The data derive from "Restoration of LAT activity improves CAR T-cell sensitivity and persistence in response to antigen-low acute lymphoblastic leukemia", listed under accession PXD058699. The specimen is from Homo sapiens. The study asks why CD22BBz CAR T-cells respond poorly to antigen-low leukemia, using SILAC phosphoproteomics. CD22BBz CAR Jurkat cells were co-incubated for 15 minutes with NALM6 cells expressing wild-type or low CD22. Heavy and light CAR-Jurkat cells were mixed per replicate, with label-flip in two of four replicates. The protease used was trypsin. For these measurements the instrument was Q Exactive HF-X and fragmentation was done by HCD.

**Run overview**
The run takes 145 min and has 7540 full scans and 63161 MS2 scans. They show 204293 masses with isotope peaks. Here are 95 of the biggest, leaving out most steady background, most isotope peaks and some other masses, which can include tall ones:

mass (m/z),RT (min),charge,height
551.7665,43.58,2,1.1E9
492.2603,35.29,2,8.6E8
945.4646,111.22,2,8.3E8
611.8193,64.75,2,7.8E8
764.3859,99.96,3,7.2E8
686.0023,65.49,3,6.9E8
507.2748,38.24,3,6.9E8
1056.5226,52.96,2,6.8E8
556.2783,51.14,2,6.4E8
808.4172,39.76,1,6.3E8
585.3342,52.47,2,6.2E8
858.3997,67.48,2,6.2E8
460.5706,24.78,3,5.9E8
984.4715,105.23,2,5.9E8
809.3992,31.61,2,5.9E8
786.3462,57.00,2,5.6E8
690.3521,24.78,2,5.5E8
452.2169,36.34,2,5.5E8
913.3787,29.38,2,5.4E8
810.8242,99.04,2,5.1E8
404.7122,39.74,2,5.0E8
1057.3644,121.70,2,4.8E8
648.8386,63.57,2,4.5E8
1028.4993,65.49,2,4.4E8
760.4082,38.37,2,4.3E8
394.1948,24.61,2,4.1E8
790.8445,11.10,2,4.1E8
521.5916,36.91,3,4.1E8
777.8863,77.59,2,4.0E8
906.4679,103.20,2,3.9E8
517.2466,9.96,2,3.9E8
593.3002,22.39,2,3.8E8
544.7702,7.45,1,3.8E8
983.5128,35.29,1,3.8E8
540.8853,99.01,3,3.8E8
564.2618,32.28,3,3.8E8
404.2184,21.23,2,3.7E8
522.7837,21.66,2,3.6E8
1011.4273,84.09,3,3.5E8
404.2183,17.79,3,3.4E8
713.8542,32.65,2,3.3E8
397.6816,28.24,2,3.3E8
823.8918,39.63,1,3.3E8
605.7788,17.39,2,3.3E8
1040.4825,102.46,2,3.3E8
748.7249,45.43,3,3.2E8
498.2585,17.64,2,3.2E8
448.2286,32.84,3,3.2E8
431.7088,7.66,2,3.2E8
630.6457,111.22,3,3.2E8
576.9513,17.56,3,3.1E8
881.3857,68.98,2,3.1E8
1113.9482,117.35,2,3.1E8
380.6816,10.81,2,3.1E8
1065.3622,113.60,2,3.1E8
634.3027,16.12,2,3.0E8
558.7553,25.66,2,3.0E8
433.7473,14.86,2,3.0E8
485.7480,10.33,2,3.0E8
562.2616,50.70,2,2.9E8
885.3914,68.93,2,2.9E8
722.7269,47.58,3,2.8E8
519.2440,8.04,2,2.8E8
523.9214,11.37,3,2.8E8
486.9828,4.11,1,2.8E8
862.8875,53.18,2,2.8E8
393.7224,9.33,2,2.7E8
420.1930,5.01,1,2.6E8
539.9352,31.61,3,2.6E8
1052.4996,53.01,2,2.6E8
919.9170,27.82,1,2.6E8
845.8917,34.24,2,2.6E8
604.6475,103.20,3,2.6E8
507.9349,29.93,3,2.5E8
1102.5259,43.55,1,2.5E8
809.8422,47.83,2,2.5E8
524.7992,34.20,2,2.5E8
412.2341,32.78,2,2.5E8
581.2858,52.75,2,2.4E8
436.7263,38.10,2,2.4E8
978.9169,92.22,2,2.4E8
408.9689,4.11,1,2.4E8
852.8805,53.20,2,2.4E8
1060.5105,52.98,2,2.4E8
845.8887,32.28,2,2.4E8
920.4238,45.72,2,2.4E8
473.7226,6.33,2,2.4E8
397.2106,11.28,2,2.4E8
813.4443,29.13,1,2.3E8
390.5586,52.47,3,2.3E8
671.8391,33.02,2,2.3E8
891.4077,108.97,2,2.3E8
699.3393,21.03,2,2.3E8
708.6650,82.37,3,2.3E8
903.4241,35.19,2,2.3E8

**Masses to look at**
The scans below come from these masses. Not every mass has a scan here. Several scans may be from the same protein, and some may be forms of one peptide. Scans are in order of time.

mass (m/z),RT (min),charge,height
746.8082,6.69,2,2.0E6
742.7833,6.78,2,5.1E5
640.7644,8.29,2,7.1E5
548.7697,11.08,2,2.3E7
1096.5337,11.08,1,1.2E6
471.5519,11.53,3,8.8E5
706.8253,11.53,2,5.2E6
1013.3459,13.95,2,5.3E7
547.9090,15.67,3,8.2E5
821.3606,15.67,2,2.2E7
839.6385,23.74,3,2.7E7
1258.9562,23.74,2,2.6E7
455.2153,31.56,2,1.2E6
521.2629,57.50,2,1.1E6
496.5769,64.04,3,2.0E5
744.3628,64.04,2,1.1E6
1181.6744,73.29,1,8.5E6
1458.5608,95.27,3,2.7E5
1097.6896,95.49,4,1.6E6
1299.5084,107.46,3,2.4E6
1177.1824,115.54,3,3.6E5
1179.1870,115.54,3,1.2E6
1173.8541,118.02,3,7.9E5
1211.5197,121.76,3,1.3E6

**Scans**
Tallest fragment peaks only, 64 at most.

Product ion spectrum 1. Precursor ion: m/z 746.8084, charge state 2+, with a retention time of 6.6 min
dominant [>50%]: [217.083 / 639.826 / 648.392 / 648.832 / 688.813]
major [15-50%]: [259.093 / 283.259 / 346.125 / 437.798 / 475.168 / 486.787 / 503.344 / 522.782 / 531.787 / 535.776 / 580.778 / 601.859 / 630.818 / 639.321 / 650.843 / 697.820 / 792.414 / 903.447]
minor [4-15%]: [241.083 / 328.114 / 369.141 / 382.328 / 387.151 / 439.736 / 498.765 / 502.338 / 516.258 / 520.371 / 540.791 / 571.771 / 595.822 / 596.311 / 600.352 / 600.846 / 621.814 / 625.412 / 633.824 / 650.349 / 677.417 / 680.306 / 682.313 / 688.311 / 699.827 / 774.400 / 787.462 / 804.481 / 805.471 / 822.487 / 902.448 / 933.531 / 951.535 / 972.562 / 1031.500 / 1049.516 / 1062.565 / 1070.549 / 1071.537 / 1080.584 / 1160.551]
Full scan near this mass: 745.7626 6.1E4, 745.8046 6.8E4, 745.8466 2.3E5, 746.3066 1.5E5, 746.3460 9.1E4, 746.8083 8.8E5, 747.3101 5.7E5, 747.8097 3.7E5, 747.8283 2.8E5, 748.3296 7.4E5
ID: SEEEQS[Phospho]S[Phospho]SSVK[Label:2H(4)]K[Label:2H(4)] (confidence 0.35) or SEEEQS[Phospho]SSS[Phospho]VK[Label:2H(4)]K[Label:2H(4)] (confidence 0.30) or SEEEQS[Phospho]SS[Phospho]SVK[Label:2H(4)]K[Label:2H(4)] (confidence 0.30)
These differ only in where the modification sits.
From: Heterogeneous nuclear ribonucleoproteins C1/C2 (HNRNPC, P07910)
Ion assignments under the best match: 283.26 is y2, 382.33 is y3, 217.08 is b2, 346.13 is b3, 475.17 is b4, 625.41 is y6-H3PO4, 792.41 is y7-H3PO4, 1049.52 is y9-H3PO4, 328.11 is b3-H2O, 697.82 is precursor-H3PO4++, 369.14 is internal EEQ-H2O, 387.15 is internal EEQ

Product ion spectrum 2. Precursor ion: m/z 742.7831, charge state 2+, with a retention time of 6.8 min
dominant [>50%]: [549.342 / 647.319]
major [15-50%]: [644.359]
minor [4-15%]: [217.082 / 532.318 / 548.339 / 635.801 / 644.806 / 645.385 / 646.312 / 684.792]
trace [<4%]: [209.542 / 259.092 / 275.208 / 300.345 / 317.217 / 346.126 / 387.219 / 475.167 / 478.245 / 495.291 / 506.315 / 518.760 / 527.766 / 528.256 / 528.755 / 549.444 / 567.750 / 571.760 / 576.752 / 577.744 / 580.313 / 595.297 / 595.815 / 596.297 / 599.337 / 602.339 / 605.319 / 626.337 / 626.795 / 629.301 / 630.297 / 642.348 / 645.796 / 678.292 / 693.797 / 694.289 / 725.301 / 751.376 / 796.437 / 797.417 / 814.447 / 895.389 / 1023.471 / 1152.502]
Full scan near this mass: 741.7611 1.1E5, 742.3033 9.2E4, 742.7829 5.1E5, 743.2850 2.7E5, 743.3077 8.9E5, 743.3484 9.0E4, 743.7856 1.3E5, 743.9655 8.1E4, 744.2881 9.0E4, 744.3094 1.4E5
ID: SEEEQS[Phospho]S[Phospho]SSVKK (confidence 0.75)
From: Heterogeneous nuclear ribonucleoproteins C1/C2 (HNRNPC, P07910), if the peptide is right
Ion assignments: 275.21 is y2, 548.34 is y5, 217.08 is b2, 346.13 is b3, 475.17 is b4, 693.80 is precursor-H3PO4++

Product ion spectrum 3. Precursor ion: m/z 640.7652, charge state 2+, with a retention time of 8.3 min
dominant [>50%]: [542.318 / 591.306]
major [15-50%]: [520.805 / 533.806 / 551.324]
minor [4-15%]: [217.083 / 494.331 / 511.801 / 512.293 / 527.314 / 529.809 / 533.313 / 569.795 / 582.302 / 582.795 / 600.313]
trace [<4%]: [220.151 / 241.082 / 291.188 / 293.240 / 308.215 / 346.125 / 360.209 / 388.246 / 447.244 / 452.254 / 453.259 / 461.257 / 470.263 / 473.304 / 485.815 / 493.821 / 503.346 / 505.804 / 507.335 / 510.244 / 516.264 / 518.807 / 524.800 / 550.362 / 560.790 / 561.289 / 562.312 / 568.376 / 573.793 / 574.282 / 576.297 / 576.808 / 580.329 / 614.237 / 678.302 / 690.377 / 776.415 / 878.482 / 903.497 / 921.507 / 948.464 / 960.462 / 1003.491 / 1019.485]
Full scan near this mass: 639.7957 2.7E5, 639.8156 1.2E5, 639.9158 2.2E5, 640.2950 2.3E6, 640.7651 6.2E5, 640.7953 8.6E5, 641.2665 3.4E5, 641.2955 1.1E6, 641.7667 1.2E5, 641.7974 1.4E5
ID: SEEEQS[Phospho]SSSVK[Label:2H(4)] (confidence 0.15) or SEEEQSSSS[Phospho]VK[Label:2H(4)] (confidence 0.05) or SEEEQSS[Phospho]SSVK[Label:2H(4)] (confidence 0.05) or SEEEQSSS[Phospho]SVK[Label:2H(4)] (confidence 0.05)
These differ only in where the modification sits.
From: Heterogeneous nuclear ribonucleoproteins C1/C2 (HNRNPC, P07910), if the peptide is right
Ion assignments under the best match: 678.30 is y6, 217.08 is b2, 346.13 is b3, 580.33 is y6-H3PO4

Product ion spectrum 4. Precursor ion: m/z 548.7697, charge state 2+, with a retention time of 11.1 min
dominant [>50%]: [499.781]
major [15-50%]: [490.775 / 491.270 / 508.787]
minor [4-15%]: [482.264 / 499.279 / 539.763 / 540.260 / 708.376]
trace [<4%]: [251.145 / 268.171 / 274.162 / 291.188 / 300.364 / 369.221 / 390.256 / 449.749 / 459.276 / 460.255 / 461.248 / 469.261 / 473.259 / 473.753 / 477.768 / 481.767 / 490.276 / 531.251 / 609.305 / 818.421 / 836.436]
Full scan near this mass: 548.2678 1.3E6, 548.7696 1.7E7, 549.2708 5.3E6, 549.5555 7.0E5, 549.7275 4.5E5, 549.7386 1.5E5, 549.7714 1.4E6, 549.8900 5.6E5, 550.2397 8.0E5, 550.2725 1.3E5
ID: QR[Label:13C(6)]VS[Phospho]GNTSR[Label:13C(6)] (confidence 0.90)
From: Heterogeneous nuclear ribonucleoproteins C1/C2 (HNRNPC, P07910)
Ion assignments: 268.17 is y2, 369.22 is y3, 291.19 is b2, 390.26 is b3, 251.15 is y2-NH3, 609.31 is y6-H3PO4, 708.38 is y7-H3PO4, 274.16 is b2-NH3, 459.28 is b4-H3PO4, 818.42 is b8-H3PO4, 499.78 is precursor-H3PO4++, 539.76 is precursor-H2O++, 540.26 is precursor-NH3++

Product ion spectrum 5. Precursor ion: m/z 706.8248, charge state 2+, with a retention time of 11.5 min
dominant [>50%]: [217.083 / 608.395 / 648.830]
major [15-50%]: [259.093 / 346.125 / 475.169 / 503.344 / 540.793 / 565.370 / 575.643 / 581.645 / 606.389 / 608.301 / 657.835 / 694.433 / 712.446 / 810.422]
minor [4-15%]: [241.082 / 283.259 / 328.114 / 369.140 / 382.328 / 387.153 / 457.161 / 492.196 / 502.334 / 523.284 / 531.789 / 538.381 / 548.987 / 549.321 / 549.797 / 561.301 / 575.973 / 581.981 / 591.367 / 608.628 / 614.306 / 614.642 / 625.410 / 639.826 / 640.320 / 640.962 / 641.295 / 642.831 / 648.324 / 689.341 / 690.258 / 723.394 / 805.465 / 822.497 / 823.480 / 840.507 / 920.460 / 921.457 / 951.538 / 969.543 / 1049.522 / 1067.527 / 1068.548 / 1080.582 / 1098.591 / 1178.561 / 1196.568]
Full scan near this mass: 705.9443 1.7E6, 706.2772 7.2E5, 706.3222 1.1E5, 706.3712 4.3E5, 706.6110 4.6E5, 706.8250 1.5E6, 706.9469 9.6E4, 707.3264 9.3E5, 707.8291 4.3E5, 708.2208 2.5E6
ID: SEEEQSSSS[Phospho]VK[Label:2H(4)]K[Label:2H(4)] (confidence 0.70) or SEEEQSSS[Phospho]SVK[Label:2H(4)]K[Label:2H(4)] (confidence 0.20)
These differ only in where the modification sits.
From: Heterogeneous nuclear ribonucleoproteins C1/C2 (HNRNPC, P07910)
Ion assignments under the best match: 283.26 is y2, 382.33 is y3, 549.32 is y4, 723.39 is y6, 810.42 is y7, 1067.53 is y9, 1196.57 is y10, 217.08 is b2, 346.13 is b3, 475.17 is b4, 690.26 is b6, 538.38 is y5-H3PO4, 625.41 is y6-H3PO4, 712.45 is y7-H3PO4, 840.51 is y8-H3PO4, 921.46 is y8-NH3, 969.54 is y9-H3PO4, 1049.52 is y9-H2O, 1098.59 is y10-H3PO4, 1178.56 is y10-H2O, 549.80 is y10-H3PO4++, 328.11 is b3-H2O, 457.16 is b4-H2O, 657.84 is precursor-H3PO4++, 369.14 is internal EEQ-H2O, 387.15 is internal EEQ

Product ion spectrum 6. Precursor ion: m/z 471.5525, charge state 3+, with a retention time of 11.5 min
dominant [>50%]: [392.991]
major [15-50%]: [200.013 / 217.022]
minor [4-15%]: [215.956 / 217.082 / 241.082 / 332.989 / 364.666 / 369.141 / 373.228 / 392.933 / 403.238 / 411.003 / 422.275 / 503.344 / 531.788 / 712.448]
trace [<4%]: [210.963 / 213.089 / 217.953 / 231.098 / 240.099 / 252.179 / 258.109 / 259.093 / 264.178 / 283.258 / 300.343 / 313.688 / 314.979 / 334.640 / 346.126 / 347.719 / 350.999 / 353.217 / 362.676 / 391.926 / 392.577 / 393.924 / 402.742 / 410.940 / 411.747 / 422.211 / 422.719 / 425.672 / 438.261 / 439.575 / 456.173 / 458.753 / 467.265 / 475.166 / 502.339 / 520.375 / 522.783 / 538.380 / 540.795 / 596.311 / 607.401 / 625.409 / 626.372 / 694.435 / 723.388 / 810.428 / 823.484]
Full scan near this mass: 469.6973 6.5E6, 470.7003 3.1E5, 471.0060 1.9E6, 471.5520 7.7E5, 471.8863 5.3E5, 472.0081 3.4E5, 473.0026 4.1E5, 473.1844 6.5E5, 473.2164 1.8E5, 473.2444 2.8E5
ID: SEEEQSSSS[Phospho]VK[Label:2H(4)]K[Label:2H(4)] (confidence 0.30) or SEEEQSSS[Phospho]SVK[Label:2H(4)]K[Label:2H(4)] (confidence 0.25) or SEEEQSS[Phospho]SSVK[Label:2H(4)]K[Label:2H(4)] (confidence 0.20)
These differ only in where the modification sits.
From: Heterogeneous nuclear ribonucleoproteins C1/C2 (HNRNPC, P07910), if the peptide is right
Ion assignments under the best match: 283.26 is y2, 723.39 is y6, 810.43 is y7, 217.08 is b2, 346.13 is b3, 475.17 is b4, 538.38 is y5-H3PO4, 625.41 is y6-H3PO4, 712.45 is y7-H3PO4

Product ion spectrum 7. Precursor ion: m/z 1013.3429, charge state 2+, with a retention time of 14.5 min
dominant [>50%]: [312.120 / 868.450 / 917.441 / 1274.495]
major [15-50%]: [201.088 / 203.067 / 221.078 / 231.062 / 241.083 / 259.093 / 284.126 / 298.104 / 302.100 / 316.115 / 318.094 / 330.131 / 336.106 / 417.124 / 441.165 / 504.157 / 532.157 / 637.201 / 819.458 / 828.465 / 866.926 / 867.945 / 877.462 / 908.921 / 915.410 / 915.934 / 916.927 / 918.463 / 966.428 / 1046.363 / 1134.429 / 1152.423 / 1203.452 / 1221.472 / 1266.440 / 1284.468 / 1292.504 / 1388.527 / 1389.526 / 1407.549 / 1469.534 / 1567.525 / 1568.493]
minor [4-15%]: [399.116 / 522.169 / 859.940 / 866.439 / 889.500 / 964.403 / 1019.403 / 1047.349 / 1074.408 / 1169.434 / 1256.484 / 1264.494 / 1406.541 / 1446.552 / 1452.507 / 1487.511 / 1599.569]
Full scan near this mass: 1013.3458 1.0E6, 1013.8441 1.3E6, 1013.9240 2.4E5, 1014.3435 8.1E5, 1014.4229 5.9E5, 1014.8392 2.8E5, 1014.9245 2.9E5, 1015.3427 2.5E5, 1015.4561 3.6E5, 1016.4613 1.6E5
ID: EAEEGEDDR[Label:13C(6)]DS[Phospho]ANGEDDS (confidence 0.99)
From: Heterogeneous nuclear ribonucleoproteins C1/C2 (HNRNPC, P07910)
Ion assignments: 221.08 is y2, 336.11 is y3, 522.17 is y5, 1266.44 is y11, 1567.53 is y14, 201.09 is b2, 330.13 is b3, 203.07 is y2-H2O, 318.09 is y3-H2O, 504.16 is y5-H2O, 1469.53 is y14-H3PO4, 312.12 is b3-H2O, 441.17 is b4-H2O, 1019.40 is b9-H2O, 1134.43 is b10-H2O, 1221.47 is b11-H3PO4, 1292.50 is b12-H3PO4, 1406.54 is b13-H3PO4, 1487.51 is b13-NH3, 298.10 is internal EEG-H2O, 302.10 is internal GED, 316.12 is internal EEG, 417.12 is internal GEDD, 1407.55 is b13-H3PO4 iso1

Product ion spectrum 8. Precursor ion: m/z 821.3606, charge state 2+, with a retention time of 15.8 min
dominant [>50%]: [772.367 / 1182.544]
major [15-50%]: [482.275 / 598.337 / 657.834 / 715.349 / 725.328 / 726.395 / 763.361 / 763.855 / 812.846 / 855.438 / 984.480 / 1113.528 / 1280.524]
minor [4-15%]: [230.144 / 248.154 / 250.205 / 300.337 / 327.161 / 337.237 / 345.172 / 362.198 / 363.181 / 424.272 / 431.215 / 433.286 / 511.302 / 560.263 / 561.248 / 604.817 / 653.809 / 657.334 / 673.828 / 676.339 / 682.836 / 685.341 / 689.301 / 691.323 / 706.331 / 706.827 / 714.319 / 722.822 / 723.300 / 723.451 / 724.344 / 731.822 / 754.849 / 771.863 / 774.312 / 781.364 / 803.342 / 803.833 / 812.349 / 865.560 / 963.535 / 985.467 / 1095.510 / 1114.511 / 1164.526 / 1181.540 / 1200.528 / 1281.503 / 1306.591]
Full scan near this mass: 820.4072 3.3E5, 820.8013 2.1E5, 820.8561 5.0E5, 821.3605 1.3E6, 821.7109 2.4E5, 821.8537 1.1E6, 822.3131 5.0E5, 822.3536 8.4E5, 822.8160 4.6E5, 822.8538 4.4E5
ID: NDK[Label:2H(4)]S[Phospho]EEEQSSSSVK[Label:2H(4)] (confidence 0.99)
From: Heterogeneous nuclear ribonucleoproteins C1/C2 (HNRNPC, P07910)
Ion assignments: 250.21 is y2, 337.24 is y3, 424.27 is y4, 511.30 is y5, 598.34 is y6, 726.40 is y7, 855.44 is y8, 984.48 is y9, 1113.53 is y10, 1280.52 is y11, 706.83 is y12++, 362.20 is b3, 1095.51 is y10-H2O, 1182.54 is y11-H3PO4, 657.83 is y12-H3PO4++, 715.35 is y13-H3PO4++, 345.17 is b3-NH3, 431.22 is b4-H3PO4, 560.26 is b5-H3PO4, 689.30 is b6-H3PO4, 772.37 is precursor-H3PO4++, 812.35 is precursor-H2O++, 812.85 is precursor-NH3++, 248.15 is internal DK[Label:2H(4)]

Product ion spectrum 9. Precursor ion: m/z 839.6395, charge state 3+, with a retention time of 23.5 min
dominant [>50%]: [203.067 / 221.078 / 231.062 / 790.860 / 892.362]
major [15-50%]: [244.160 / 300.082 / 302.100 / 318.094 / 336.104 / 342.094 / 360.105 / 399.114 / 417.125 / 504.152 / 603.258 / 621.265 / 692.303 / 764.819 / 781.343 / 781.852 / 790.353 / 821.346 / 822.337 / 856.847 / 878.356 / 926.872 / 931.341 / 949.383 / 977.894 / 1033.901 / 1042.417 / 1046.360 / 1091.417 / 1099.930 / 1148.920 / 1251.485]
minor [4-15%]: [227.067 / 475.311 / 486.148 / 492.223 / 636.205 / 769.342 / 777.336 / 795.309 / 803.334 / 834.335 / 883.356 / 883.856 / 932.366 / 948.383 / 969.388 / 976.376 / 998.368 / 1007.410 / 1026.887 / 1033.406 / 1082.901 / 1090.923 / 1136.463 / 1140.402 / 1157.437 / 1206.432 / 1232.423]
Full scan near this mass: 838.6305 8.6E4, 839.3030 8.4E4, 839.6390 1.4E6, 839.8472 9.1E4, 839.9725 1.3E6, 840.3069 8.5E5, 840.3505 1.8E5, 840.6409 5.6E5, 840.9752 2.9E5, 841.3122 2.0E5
Against scan 7, the neutral mass is about 491.23 Da heavier. Recurring here: that scan's y2 and y3. Shifted by that mass: that scan's b2 to 692.30 (b6 here), b3 to 821.35 (b7 here).
ID: DDEK[Label:2H(4)]EAEEGEDDR[Label:13C(6)]DS[Phospho]ANGEDDS (confidence 0.99)
From: Heterogeneous nuclear ribonucleoproteins C1/C2 (HNRNPC, P07910)
Ion assignments: 221.08 is y2, 336.10 is y3, 636.21 is y6, 231.06 is b2, 360.11 is b3, 492.22 is b4, 621.27 is b5, 692.30 is b6, 821.35 is b7, 1007.41 is b9, 1136.46 is b10, 1251.49 is b11, 764.82 is b13++, 822.34 is b14++, 998.37 is b17++, 1026.89 is b18++, 1091.42 is b19++, 1148.92 is b20++, 1206.43 is b21++, 318.09 is y3-H2O, 504.15 is y5-H2O, 342.09 is b3-H2O, 603.26 is b5-H2O, 803.33 is b7-H2O, 932.37 is b8-H2O, 856.85 is b15-H3PO4++, 892.36 is b16-H3PO4++, 949.38 is b17-H3PO4++, 977.89 is b18-H3PO4++, 1042.42 is b19-H3PO4++, 1082.90 is b19-NH3++, 1099.93 is b20-H3PO4++, 1140.40 is b20-NH3++, 1157.44 is b21-H3PO4++, 203.07 is a2, 302.10 is internal GED, 417.13 is internal GEDD

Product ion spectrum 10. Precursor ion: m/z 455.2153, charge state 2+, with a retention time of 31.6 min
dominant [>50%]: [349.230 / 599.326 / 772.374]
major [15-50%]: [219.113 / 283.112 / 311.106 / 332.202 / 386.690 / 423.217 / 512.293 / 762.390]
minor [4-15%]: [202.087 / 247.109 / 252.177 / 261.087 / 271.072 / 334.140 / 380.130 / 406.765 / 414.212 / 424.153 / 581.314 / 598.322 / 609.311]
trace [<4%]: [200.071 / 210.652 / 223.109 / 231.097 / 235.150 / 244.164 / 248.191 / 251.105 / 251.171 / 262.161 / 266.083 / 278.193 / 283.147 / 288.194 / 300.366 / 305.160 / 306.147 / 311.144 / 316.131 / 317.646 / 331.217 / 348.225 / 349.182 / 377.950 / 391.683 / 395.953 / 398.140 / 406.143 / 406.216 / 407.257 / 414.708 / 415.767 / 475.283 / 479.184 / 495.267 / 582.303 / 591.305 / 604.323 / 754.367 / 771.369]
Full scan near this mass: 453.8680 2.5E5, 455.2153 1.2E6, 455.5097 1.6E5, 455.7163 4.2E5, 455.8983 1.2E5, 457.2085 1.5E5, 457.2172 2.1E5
ID: M[Oxidation]YSYPAR[Label:13C(6)] (confidence 0.99)
From: Heterogeneous nuclear ribonucleoproteins C1/C2 (HNRNPC, P07910)
Ion assignments: 252.18 is y2, 349.23 is y3, 512.29 is y4, 599.33 is y5, 762.39 is y6, 311.11 is b2, 398.14 is b3, 235.15 is y2-NH3, 331.22 is y3-H2O, 332.20 is y3-NH3, 495.27 is y4-NH3, 581.31 is y5-H2O, 582.30 is y5-NH3, 247.11 is b2-CH4SO, 334.14 is b3-CH4SO, 380.13 is b3-H2O, 283.11 is a2, 423.22 is precursor-CH4SO++, 223.11 is internal YS-CO, 251.11 is internal YS

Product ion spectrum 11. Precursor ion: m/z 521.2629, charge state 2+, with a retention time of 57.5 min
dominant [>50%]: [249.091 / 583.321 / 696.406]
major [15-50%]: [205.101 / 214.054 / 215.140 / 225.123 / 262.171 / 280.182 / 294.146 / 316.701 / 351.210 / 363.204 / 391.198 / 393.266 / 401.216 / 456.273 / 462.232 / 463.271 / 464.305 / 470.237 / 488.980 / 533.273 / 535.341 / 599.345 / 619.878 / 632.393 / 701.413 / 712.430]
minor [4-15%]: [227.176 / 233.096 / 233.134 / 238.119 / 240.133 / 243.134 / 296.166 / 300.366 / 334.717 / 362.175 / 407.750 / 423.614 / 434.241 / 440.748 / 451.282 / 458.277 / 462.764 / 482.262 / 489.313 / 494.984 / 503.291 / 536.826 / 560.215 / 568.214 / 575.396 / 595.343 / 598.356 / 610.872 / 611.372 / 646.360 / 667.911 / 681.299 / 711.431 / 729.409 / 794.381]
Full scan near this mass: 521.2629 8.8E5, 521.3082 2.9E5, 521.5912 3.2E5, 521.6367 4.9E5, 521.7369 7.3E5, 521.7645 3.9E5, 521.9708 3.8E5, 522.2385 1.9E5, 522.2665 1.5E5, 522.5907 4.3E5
ID: ELS[Phospho]PAALEK[Label:2H(4)] (confidence 0.99)
From: Surfeit locus protein 6 (SURF6, O75683)
Ion assignments: 280.18 is y2, 393.27 is y3, 464.31 is y4, 535.34 is y5, 632.39 is y6, 316.70 is y6++, 243.13 is b2, 262.17 is y2-H2O, 701.41 is y7-H3PO4, 351.21 is y7-H3PO4++, 391.20 is y7-H2O++, 407.75 is y8-H3PO4++, 225.12 is b2-H2O, 560.22 is b5-H2O, 215.14 is a2, 240.13 is internal PAA, 482.26 is internal PAALE

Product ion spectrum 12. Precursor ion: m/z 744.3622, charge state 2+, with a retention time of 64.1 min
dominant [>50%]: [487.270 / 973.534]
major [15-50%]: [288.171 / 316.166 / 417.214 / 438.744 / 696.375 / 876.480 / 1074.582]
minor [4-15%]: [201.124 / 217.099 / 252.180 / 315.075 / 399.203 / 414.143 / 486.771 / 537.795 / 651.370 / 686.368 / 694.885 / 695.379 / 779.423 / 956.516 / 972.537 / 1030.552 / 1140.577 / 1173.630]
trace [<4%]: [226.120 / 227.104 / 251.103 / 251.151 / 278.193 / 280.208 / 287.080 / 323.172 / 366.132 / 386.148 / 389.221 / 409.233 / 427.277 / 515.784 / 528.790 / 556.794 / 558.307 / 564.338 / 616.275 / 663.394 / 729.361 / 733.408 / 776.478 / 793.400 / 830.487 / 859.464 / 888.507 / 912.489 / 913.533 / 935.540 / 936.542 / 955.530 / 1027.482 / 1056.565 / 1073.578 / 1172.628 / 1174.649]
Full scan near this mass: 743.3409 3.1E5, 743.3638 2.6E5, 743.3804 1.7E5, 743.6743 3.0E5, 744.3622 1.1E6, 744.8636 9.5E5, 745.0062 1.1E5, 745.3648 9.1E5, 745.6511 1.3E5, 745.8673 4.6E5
ID: S[Phospho]FVTPPQSHFVR[Label:13C(6)] (confidence 0.99)
From: RecQ-like DNA helicase BLM (BLM, P54132)
Ion assignments: 280.21 is y2, 427.28 is y3, 564.34 is y4, 651.37 is y5, 779.42 is y6, 876.48 is y7, 438.74 is y7++, 973.53 is y8, 487.27 is y8++, 1074.58 is y9, 537.80 is y9++, 315.08 is b2, 414.14 is b3, 955.53 is y8-H2O, 1056.57 is y9-H2O, 528.79 is y9-H2O++, 217.10 is b2-H3PO4, 316.17 is b3-H3PO4, 417.21 is b4-H3PO4, 287.08 is a2, 386.15 is a3, 695.38 is precursor-H3PO4++, 201.12 is internal VT, 226.12 is internal PQ, 323.17 is internal PPQ

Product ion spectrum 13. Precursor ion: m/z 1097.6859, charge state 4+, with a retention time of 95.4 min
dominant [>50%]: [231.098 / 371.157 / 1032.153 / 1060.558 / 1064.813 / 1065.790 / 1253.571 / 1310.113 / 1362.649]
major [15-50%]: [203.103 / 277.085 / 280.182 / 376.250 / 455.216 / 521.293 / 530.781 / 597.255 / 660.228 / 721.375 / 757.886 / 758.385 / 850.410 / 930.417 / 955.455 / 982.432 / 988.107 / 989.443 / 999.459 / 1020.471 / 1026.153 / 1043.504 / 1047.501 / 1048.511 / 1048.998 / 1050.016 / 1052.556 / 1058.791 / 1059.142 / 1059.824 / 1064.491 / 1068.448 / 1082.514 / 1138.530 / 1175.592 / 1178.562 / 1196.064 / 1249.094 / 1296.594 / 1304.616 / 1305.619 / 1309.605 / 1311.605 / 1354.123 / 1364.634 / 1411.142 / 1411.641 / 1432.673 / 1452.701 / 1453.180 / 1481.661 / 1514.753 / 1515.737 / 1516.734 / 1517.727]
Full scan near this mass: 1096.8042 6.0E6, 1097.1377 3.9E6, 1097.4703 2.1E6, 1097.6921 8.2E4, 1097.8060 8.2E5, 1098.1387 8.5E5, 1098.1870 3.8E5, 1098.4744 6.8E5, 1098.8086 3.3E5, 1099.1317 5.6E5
ID: M[Oxidation]ES[Phospho]EGGADDS[Phospho]AEEGDLLDDDDNEDR[Label:13C(6)]GDDQLELIK[Label:2H(4)]DDEK[Label:2H(4)] (confidence 0.60)
From: Heterogeneous nuclear ribonucleoproteins C1/C2 (HNRNPC, P07910), if the peptide is right
Ion assignments: 280.18 is y2, 1138.53 is y19++, 1196.06 is y20++, 1253.57 is y21++, 1310.11 is y22++, 1452.70 is y25++, 277.09 is b2, 660.23 is b7-H3PO4

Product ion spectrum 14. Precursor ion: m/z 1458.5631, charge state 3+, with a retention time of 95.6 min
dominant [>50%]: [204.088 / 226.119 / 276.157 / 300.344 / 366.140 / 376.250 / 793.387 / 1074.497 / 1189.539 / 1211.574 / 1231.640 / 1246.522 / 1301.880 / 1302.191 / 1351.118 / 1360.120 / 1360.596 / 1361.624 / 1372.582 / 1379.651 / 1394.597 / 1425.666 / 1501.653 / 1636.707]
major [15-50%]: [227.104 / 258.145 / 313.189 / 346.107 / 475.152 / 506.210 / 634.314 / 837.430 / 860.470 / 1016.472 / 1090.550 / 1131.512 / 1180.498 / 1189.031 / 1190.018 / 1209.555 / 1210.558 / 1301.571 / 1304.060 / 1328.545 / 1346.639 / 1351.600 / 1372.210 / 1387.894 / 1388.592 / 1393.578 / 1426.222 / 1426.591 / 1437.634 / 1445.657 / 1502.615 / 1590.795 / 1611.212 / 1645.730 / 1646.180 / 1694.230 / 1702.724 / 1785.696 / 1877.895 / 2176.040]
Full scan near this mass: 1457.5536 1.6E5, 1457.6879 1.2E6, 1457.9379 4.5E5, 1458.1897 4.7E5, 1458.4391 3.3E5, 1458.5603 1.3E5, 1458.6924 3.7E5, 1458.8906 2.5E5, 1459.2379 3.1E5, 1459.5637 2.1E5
ID: M[Oxidation]ES[Phospho]EGGADDS[Phospho]AEEGDLLDDDDNEDRGDDQLELIKDDEK (confidence 0.90)
From: Heterogeneous nuclear ribonucleoproteins C1/C2 (HNRNPC, P07910)
Ion assignments: 276.16 is y2, 506.21 is y4, 634.31 is y5, 860.47 is y7, 837.43 is y14++, 1016.47 is y17++, 1131.51 is y19++, 1189.03 is y20++, 1246.52 is y21++, 1445.66 is y25++, 258.15 is y2-H2O, 1180.50 is y20-NH3++, 1351.12 is y23-NH3++, 1501.65 is y26-NH3++, 346.11 is b3-H3PO4, 475.15 is b4-H3PO4, 1189.54 is y20++ iso1

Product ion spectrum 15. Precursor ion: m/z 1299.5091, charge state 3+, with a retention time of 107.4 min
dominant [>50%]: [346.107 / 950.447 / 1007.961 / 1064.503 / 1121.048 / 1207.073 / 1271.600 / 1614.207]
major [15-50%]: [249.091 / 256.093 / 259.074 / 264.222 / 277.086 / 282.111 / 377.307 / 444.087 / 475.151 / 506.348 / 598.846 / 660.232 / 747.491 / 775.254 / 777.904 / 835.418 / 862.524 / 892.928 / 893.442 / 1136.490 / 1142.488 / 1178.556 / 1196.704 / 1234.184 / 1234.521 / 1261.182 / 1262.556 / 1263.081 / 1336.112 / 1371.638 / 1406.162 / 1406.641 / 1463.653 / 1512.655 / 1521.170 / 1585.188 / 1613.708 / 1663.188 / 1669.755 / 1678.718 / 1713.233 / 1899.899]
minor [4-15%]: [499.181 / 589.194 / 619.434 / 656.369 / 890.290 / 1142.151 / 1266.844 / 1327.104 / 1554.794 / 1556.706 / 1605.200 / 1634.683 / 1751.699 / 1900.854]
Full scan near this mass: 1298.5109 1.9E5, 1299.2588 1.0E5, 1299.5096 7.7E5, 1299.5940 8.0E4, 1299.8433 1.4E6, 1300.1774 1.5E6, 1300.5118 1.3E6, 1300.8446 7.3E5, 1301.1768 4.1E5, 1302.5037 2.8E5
Compared with scan 14, this peptide measures about 477.16 Da lighter. Moved by the same mass, divided by the ion's charge: that scan's y14++ to 598.85 (y10++ here), y17++ to 777.90 (y13++ here), y19++ to 892.93 (y15++ here), y20++ to 950.45 (y16++ here), y21++ to 1007.96 (y17++ here).
ID: M[Oxidation]ES[Phospho]EGGADDS[Phospho]AEEGDLLDDDDNEDR[Label:13C(6)]GDDQLELIK[Label:2H(4)] (confidence 0.99)
From: Heterogeneous nuclear ribonucleoproteins C1/C2 (HNRNPC, P07910)
Ion assignments: 264.22 is y2, 377.31 is y3, 506.35 is y4, 619.43 is y5, 747.49 is y6, 862.52 is y7, 1196.70 is y10, 598.85 is y10++, 656.37 is y11++, 1554.79 is y13, 777.90 is y13++, 835.42 is y14++, 892.93 is y15++, 1899.90 is y16, 950.45 is y16++, 1007.96 is y17++, 1064.50 is y18++, 1121.05 is y19++, 1178.56 is y20++, 1207.07 is y21++, 1271.60 is y22++, 1336.11 is y23++, 1371.64 is y24++, 1512.66 is y26++, 277.09 is b2, 444.09 is b3, 1263.08 is y22-NH3++, 1327.10 is y23-H2O++, 1406.16 is y25-H3PO4++, 1463.65 is y26-H3PO4++, 1521.17 is y27-H3PO4++, 1556.71 is y28-H3PO4++, 1585.19 is y29-H3PO4++, 1613.71 is y30-H3PO4++, 259.07 is b2-H2O, 346.11 is b3-H3PO4, 475.15 is b4-H3PO4, 589.19 is b6-H3PO4, 660.23 is b7-H3PO4, 775.25 is b8-H3PO4, 890.29 is b9-H3PO4, 249.09 is a2, 1266.84 is precursor-H3PO4+++, 1614.21 is y30-H3PO4++ iso1

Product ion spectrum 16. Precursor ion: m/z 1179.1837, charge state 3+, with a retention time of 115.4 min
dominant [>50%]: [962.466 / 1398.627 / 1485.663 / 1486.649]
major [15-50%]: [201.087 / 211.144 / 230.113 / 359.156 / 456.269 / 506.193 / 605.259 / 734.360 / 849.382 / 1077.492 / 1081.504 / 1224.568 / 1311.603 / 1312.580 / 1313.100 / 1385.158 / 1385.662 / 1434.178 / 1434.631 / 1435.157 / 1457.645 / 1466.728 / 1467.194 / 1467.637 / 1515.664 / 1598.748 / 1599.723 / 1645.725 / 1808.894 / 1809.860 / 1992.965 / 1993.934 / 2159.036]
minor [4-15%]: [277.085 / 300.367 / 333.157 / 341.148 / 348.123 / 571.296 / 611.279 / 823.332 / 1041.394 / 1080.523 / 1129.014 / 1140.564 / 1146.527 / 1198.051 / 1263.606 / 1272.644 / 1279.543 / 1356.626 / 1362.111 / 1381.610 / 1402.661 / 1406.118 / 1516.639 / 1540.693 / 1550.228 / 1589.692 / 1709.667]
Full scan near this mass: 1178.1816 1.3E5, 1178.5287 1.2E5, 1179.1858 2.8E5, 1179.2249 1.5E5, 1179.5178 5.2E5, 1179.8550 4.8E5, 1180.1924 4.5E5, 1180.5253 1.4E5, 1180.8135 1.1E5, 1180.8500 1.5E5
ID: SAAEM[Oxidation]YGSVTEHPS[Phospho]PSPLLSSSFDLDYDFQR[Label:13C(6)] (confidence 0.75) or SAAEM[Oxidation]YGSVTEHPSPS[Phospho]PLLSSSFDLDYDFQR[Label:13C(6)] (confidence 0.20)
These differ only in where the modification sits.
From: Heterogeneous nuclear ribonucleoproteins C1/C2 (HNRNPC, P07910)
Ion assignments under the best match: 456.27 is y3, 571.30 is y4, 734.36 is y5, 849.38 is y6, 962.47 is y7, 1077.49 is y8, 1224.57 is y9, 1311.60 is y10, 1398.63 is y11, 1485.66 is y12, 1598.75 is y13, 1808.89 is y15, 1992.97 is y17, 1129.01 is y19++, 1312.58 is y22++, 1362.11 is y23++, 1515.66 is y26++, 230.11 is b3, 359.16 is b4, 506.19 is b5, 1279.54 is b12, 1381.61 is y11-NH3, 1467.64 is y12-H2O, 2159.04 is y19-H3PO4, 1263.61 is y22-H3PO4++, 1356.63 is y24-H3PO4++, 1385.16 is y25-H3PO4++, 341.15 is b4-H2O, 605.26 is b6-CH4SO, 1709.67 is b16-H2O, 1146.53 is precursor-H3PO4+++, 201.09 is internal AE, 211.14 is internal PL, 277.09 is internal EM[Oxidation], 348.12 is internal AEM[Oxidation], 1385.66 is y25-H3PO4++ iso1

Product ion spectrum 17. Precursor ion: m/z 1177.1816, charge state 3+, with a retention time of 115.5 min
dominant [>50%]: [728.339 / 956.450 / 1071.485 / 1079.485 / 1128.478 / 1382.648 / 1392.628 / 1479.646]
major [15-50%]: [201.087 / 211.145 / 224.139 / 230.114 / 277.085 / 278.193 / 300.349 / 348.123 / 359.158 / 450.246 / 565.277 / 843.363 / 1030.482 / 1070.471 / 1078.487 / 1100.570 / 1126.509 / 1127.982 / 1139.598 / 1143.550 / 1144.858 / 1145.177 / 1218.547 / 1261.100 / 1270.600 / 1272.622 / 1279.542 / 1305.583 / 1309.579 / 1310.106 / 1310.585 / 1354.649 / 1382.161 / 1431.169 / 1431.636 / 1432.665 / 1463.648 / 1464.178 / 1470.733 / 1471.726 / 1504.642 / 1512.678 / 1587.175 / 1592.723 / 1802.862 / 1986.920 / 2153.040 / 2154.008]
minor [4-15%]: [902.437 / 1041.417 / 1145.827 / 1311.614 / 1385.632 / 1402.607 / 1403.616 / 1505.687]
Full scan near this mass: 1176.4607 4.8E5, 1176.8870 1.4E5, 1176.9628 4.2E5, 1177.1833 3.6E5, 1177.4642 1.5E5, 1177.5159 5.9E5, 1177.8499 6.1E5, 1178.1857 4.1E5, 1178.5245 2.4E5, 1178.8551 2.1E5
ID: SAAEM[Oxidation]YGSVTEHPS[Phospho]PSPLLSSSFDLDYDFQR (confidence 0.50) or SAAEM[Oxidation]YGSVTEHPSPS[Phospho]PLLSSSFDLDYDFQR (confidence 0.45)
These differ only in where the modification sits.
From: Heterogeneous nuclear ribonucleoproteins C1/C2 (HNRNPC, P07910)
Ion assignments under the best match: 450.25 is y3, 565.28 is y4, 728.34 is y5, 843.36 is y6, 956.45 is y7, 1071.49 is y8, 1218.55 is y9, 1305.58 is y10, 1392.63 is y11, 1479.65 is y12, 1592.72 is y13, 1802.86 is y15, 1986.92 is y17, 1309.58 is y22++, 1402.61 is y24++, 1512.68 is y26++, 230.11 is b3, 359.16 is b4, 1279.54 is b12, 2153.04 is y19-H3PO4, 1310.11 is y23-H3PO4++, 1382.16 is y25-H3PO4++, 201.09 is internal AE, 211.15 is internal PL, 277.09 is internal EM[Oxidation], 348.12 is internal AEM[Oxidation]

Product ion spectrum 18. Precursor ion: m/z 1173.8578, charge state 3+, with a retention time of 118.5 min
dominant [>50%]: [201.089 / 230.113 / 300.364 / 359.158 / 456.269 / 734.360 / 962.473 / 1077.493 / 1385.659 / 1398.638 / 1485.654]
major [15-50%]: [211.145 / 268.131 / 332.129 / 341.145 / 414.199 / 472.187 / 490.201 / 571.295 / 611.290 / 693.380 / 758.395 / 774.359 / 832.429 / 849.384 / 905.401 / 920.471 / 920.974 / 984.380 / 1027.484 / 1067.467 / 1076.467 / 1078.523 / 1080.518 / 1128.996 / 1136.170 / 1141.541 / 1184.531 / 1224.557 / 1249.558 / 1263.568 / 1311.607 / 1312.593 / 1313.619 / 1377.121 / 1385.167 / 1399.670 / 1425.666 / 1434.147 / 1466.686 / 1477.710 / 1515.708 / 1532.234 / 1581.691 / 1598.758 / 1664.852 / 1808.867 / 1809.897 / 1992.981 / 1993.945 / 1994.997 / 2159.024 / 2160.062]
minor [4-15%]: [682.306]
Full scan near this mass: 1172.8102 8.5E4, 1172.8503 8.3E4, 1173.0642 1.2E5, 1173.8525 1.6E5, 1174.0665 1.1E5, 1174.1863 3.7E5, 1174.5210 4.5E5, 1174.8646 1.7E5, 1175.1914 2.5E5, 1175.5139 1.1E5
ID: SAAEMYGSVTEHPS[Phospho]PSPLLSSSFDLDYDFQR[Label:13C(6)] (confidence 0.80) or SAAEMYGSVTEHPSPS[Phospho]PLLSSSFDLDYDFQR[Label:13C(6)] (confidence 0.15)
These differ only in where the modification sits.
From: Heterogeneous nuclear ribonucleoproteins C1/C2 (HNRNPC, P07910)
Ion assignments under the best match: 456.27 is y3, 571.30 is y4, 734.36 is y5, 849.38 is y6, 962.47 is y7, 1077.49 is y8, 1224.56 is y9, 1311.61 is y10, 1398.64 is y11, 1485.65 is y12, 1598.76 is y13, 1808.87 is y15, 1992.98 is y17, 1129.00 is y19++, 1312.59 is y22++, 1434.15 is y25++, 1515.71 is y26++, 230.11 is b3, 359.16 is b4, 490.20 is b5, 1581.69 is y13-NH3, 2159.02 is y19-H3PO4, 1385.17 is y25-H3PO4++, 1425.67 is y25-NH3++, 1466.69 is y26-H3PO4++, 1532.23 is y27-H3PO4++, 341.15 is b4-H2O, 472.19 is b5-H2O, 201.09 is internal AE, 211.15 is internal PL, 332.13 is internal AEM, 1385.66 is y25-H3PO4++ iso1

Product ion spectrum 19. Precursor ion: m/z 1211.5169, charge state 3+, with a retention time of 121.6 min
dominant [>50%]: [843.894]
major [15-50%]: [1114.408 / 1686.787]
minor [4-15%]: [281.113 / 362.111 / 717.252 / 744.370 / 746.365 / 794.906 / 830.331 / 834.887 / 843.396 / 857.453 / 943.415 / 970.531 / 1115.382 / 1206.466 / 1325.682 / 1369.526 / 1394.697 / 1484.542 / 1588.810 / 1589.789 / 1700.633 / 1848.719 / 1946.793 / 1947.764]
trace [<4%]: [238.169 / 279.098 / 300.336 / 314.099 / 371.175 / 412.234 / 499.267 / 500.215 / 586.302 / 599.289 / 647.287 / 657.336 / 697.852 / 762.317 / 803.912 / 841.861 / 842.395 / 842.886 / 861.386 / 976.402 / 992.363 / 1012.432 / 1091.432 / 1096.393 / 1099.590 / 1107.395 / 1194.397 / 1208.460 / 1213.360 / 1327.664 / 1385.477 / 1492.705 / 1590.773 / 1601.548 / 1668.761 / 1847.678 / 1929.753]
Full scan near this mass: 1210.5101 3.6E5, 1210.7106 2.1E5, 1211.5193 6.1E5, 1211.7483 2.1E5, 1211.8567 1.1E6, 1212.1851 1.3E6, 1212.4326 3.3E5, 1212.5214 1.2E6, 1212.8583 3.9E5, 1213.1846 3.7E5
ID: VPC[Carbamidomethyl]IEFDDDDYDTDFVPPS[Phospho]PEEIISASSSSSK[Label:2H(4)] (confidence 0.99)
From: RecQ-like DNA helicase BLM (BLM, P54132)
Ion assignments: 238.17 is y2, 412.23 is y4, 499.27 is y5, 586.30 is y6, 657.34 is y7, 744.37 is y8, 857.45 is y9, 970.53 is y10, 1099.59 is y11, 1325.68 is y13, 1686.79 is y16, 843.89 is y16++, 599.29 is b5, 746.37 is b6, 861.39 is b7, 976.40 is b8, 1091.43 is b9, 1206.47 is b10, 1369.53 is b11, 1484.54 is b12, 1700.63 is b14, 1847.68 is b15, 1946.79 is b16, 1394.70 is y14-H3PO4, 697.85 is y14-H3PO4++, 1588.81 is y16-H3PO4, 1668.76 is y16-H2O, 794.91 is y16-H3PO4++, 834.89 is y16-H2O++, 279.10 is internal DY, 362.11 is internal PPS[Phospho], 371.18 is internal PC[Carbamidomethyl]I, 500.22 is internal PC[Carbamidomethyl]IE, 647.29 is internal PC[Carbamidomethyl]IEF, 717.25 is internal PPS[Phospho]PEE, 762.32 is internal PC[Carbamidomethyl]IEFD

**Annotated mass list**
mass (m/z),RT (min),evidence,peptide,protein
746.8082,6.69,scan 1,SEEEQS[Phospho]S[Phospho]SSVK[Label:2H(4)]K[Label:2H(4)] (site uncertain),HNRNPC
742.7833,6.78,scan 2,SEEEQS[Phospho]S[Phospho]SSVKK (uncertain),"HNRNPC, if the peptide is right"
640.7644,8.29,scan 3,SEEEQS[Phospho]SSSVK[Label:2H(4)] (only a guess),"HNRNPC, if the peptide is right"
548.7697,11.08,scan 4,QR[Label:13C(6)]VS[Phospho]GNTSR[Label:13C(6)],HNRNPC
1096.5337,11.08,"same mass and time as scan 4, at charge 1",QR[Label:13C(6)]VS[Phospho]GNTSR[Label:13C(6)],HNRNPC
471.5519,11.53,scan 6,SEEEQSSSS[Phospho]VK[Label:2H(4)]K[Label:2H(4)] (only a guess),"HNRNPC, if the peptide is right"
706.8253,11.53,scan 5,SEEEQSSSS[Phospho]VK[Label:2H(4)]K[Label:2H(4)] (site uncertain),HNRNPC
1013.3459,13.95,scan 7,EAEEGEDDR[Label:13C(6)]DS[Phospho]ANGEDDS,HNRNPC
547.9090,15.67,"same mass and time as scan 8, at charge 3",NDK[Label:2H(4)]S[Phospho]EEEQSSSSVK[Label:2H(4)],HNRNPC
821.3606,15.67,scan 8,NDK[Label:2H(4)]S[Phospho]EEEQSSSSVK[Label:2H(4)],HNRNPC
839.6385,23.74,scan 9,DDEK[Label:2H(4)]EAEEGEDDR[Label:13C(6)]DS[Phospho]ANGEDDS,HNRNPC
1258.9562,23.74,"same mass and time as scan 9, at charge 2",DDEK[Label:2H(4)]EAEEGEDDR[Label:13C(6)]DS[Phospho]ANGEDDS,HNRNPC
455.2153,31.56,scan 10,M[Oxidation]YSYPAR[Label:13C(6)],HNRNPC
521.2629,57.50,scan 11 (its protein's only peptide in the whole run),ELS[Phospho]PAALEK[Label:2H(4)],SURF6 (rests on one peptide)
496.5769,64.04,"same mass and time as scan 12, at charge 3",S[Phospho]FVTPPQSHFVR[Label:13C(6)],BLM
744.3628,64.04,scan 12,S[Phospho]FVTPPQSHFVR[Label:13C(6)],BLM
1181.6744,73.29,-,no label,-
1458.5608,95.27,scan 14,M[Oxidation]ES[Phospho]EGGADDS[Phospho]AEEGDLLDDDDNEDRGDDQLELIKDDEK,HNRNPC
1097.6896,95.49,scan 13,M[Oxidation]ES[Phospho]EGGADDS[Phospho]AEEGDLLDDDDNEDR[Label:13C(6)]GDDQLELIK[Label:2H(4)]DDEK[Label:2H(4)] (uncertain),"HNRNPC, if the peptide is right"
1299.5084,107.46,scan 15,M[Oxidation]ES[Phospho]EGGADDS[Phospho]AEEGDLLDDDDNEDR[Label:13C(6)]GDDQLELIK[Label:2H(4)],HNRNPC
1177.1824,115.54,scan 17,SAAEM[Oxidation]YGSVTEHPS[Phospho]PSPLLSSSFDLDYDFQR (site uncertain),HNRNPC
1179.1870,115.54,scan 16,SAAEM[Oxidation]YGSVTEHPS[Phospho]PSPLLSSSFDLDYDFQR[Label:13C(6)] (site uncertain),HNRNPC
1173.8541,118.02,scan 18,SAAEMYGSVTEHPS[Phospho]PSPLLSSSFDLDYDFQR[Label:13C(6)] (site uncertain),HNRNPC
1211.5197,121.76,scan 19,VPC[Carbamidomethyl]IEFDDDDYDTDFVPPS[Phospho]PEEIISASSSSSK[Label:2H(4)],BLM

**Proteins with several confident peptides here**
- Scans 1, 4, 5, 7, 8, 9, 10, 14, 15, 16, 17 and 18: 9 peptides of Heterogeneous nuclear ribonucleoproteins C1/C2 (HNRNPC, P07910). These scans cover residues 100-130, 136-142, 159-167, 230-244 and 251-306 of its 306 residues. Scans 2, 3, 6 and 13 may belong here too.
- Scans 12 and 19: 2 peptides of RecQ-like DNA helicase BLM (BLM, P54132). These scans cover residues 168-179 and 286-317 of its 1417 residues.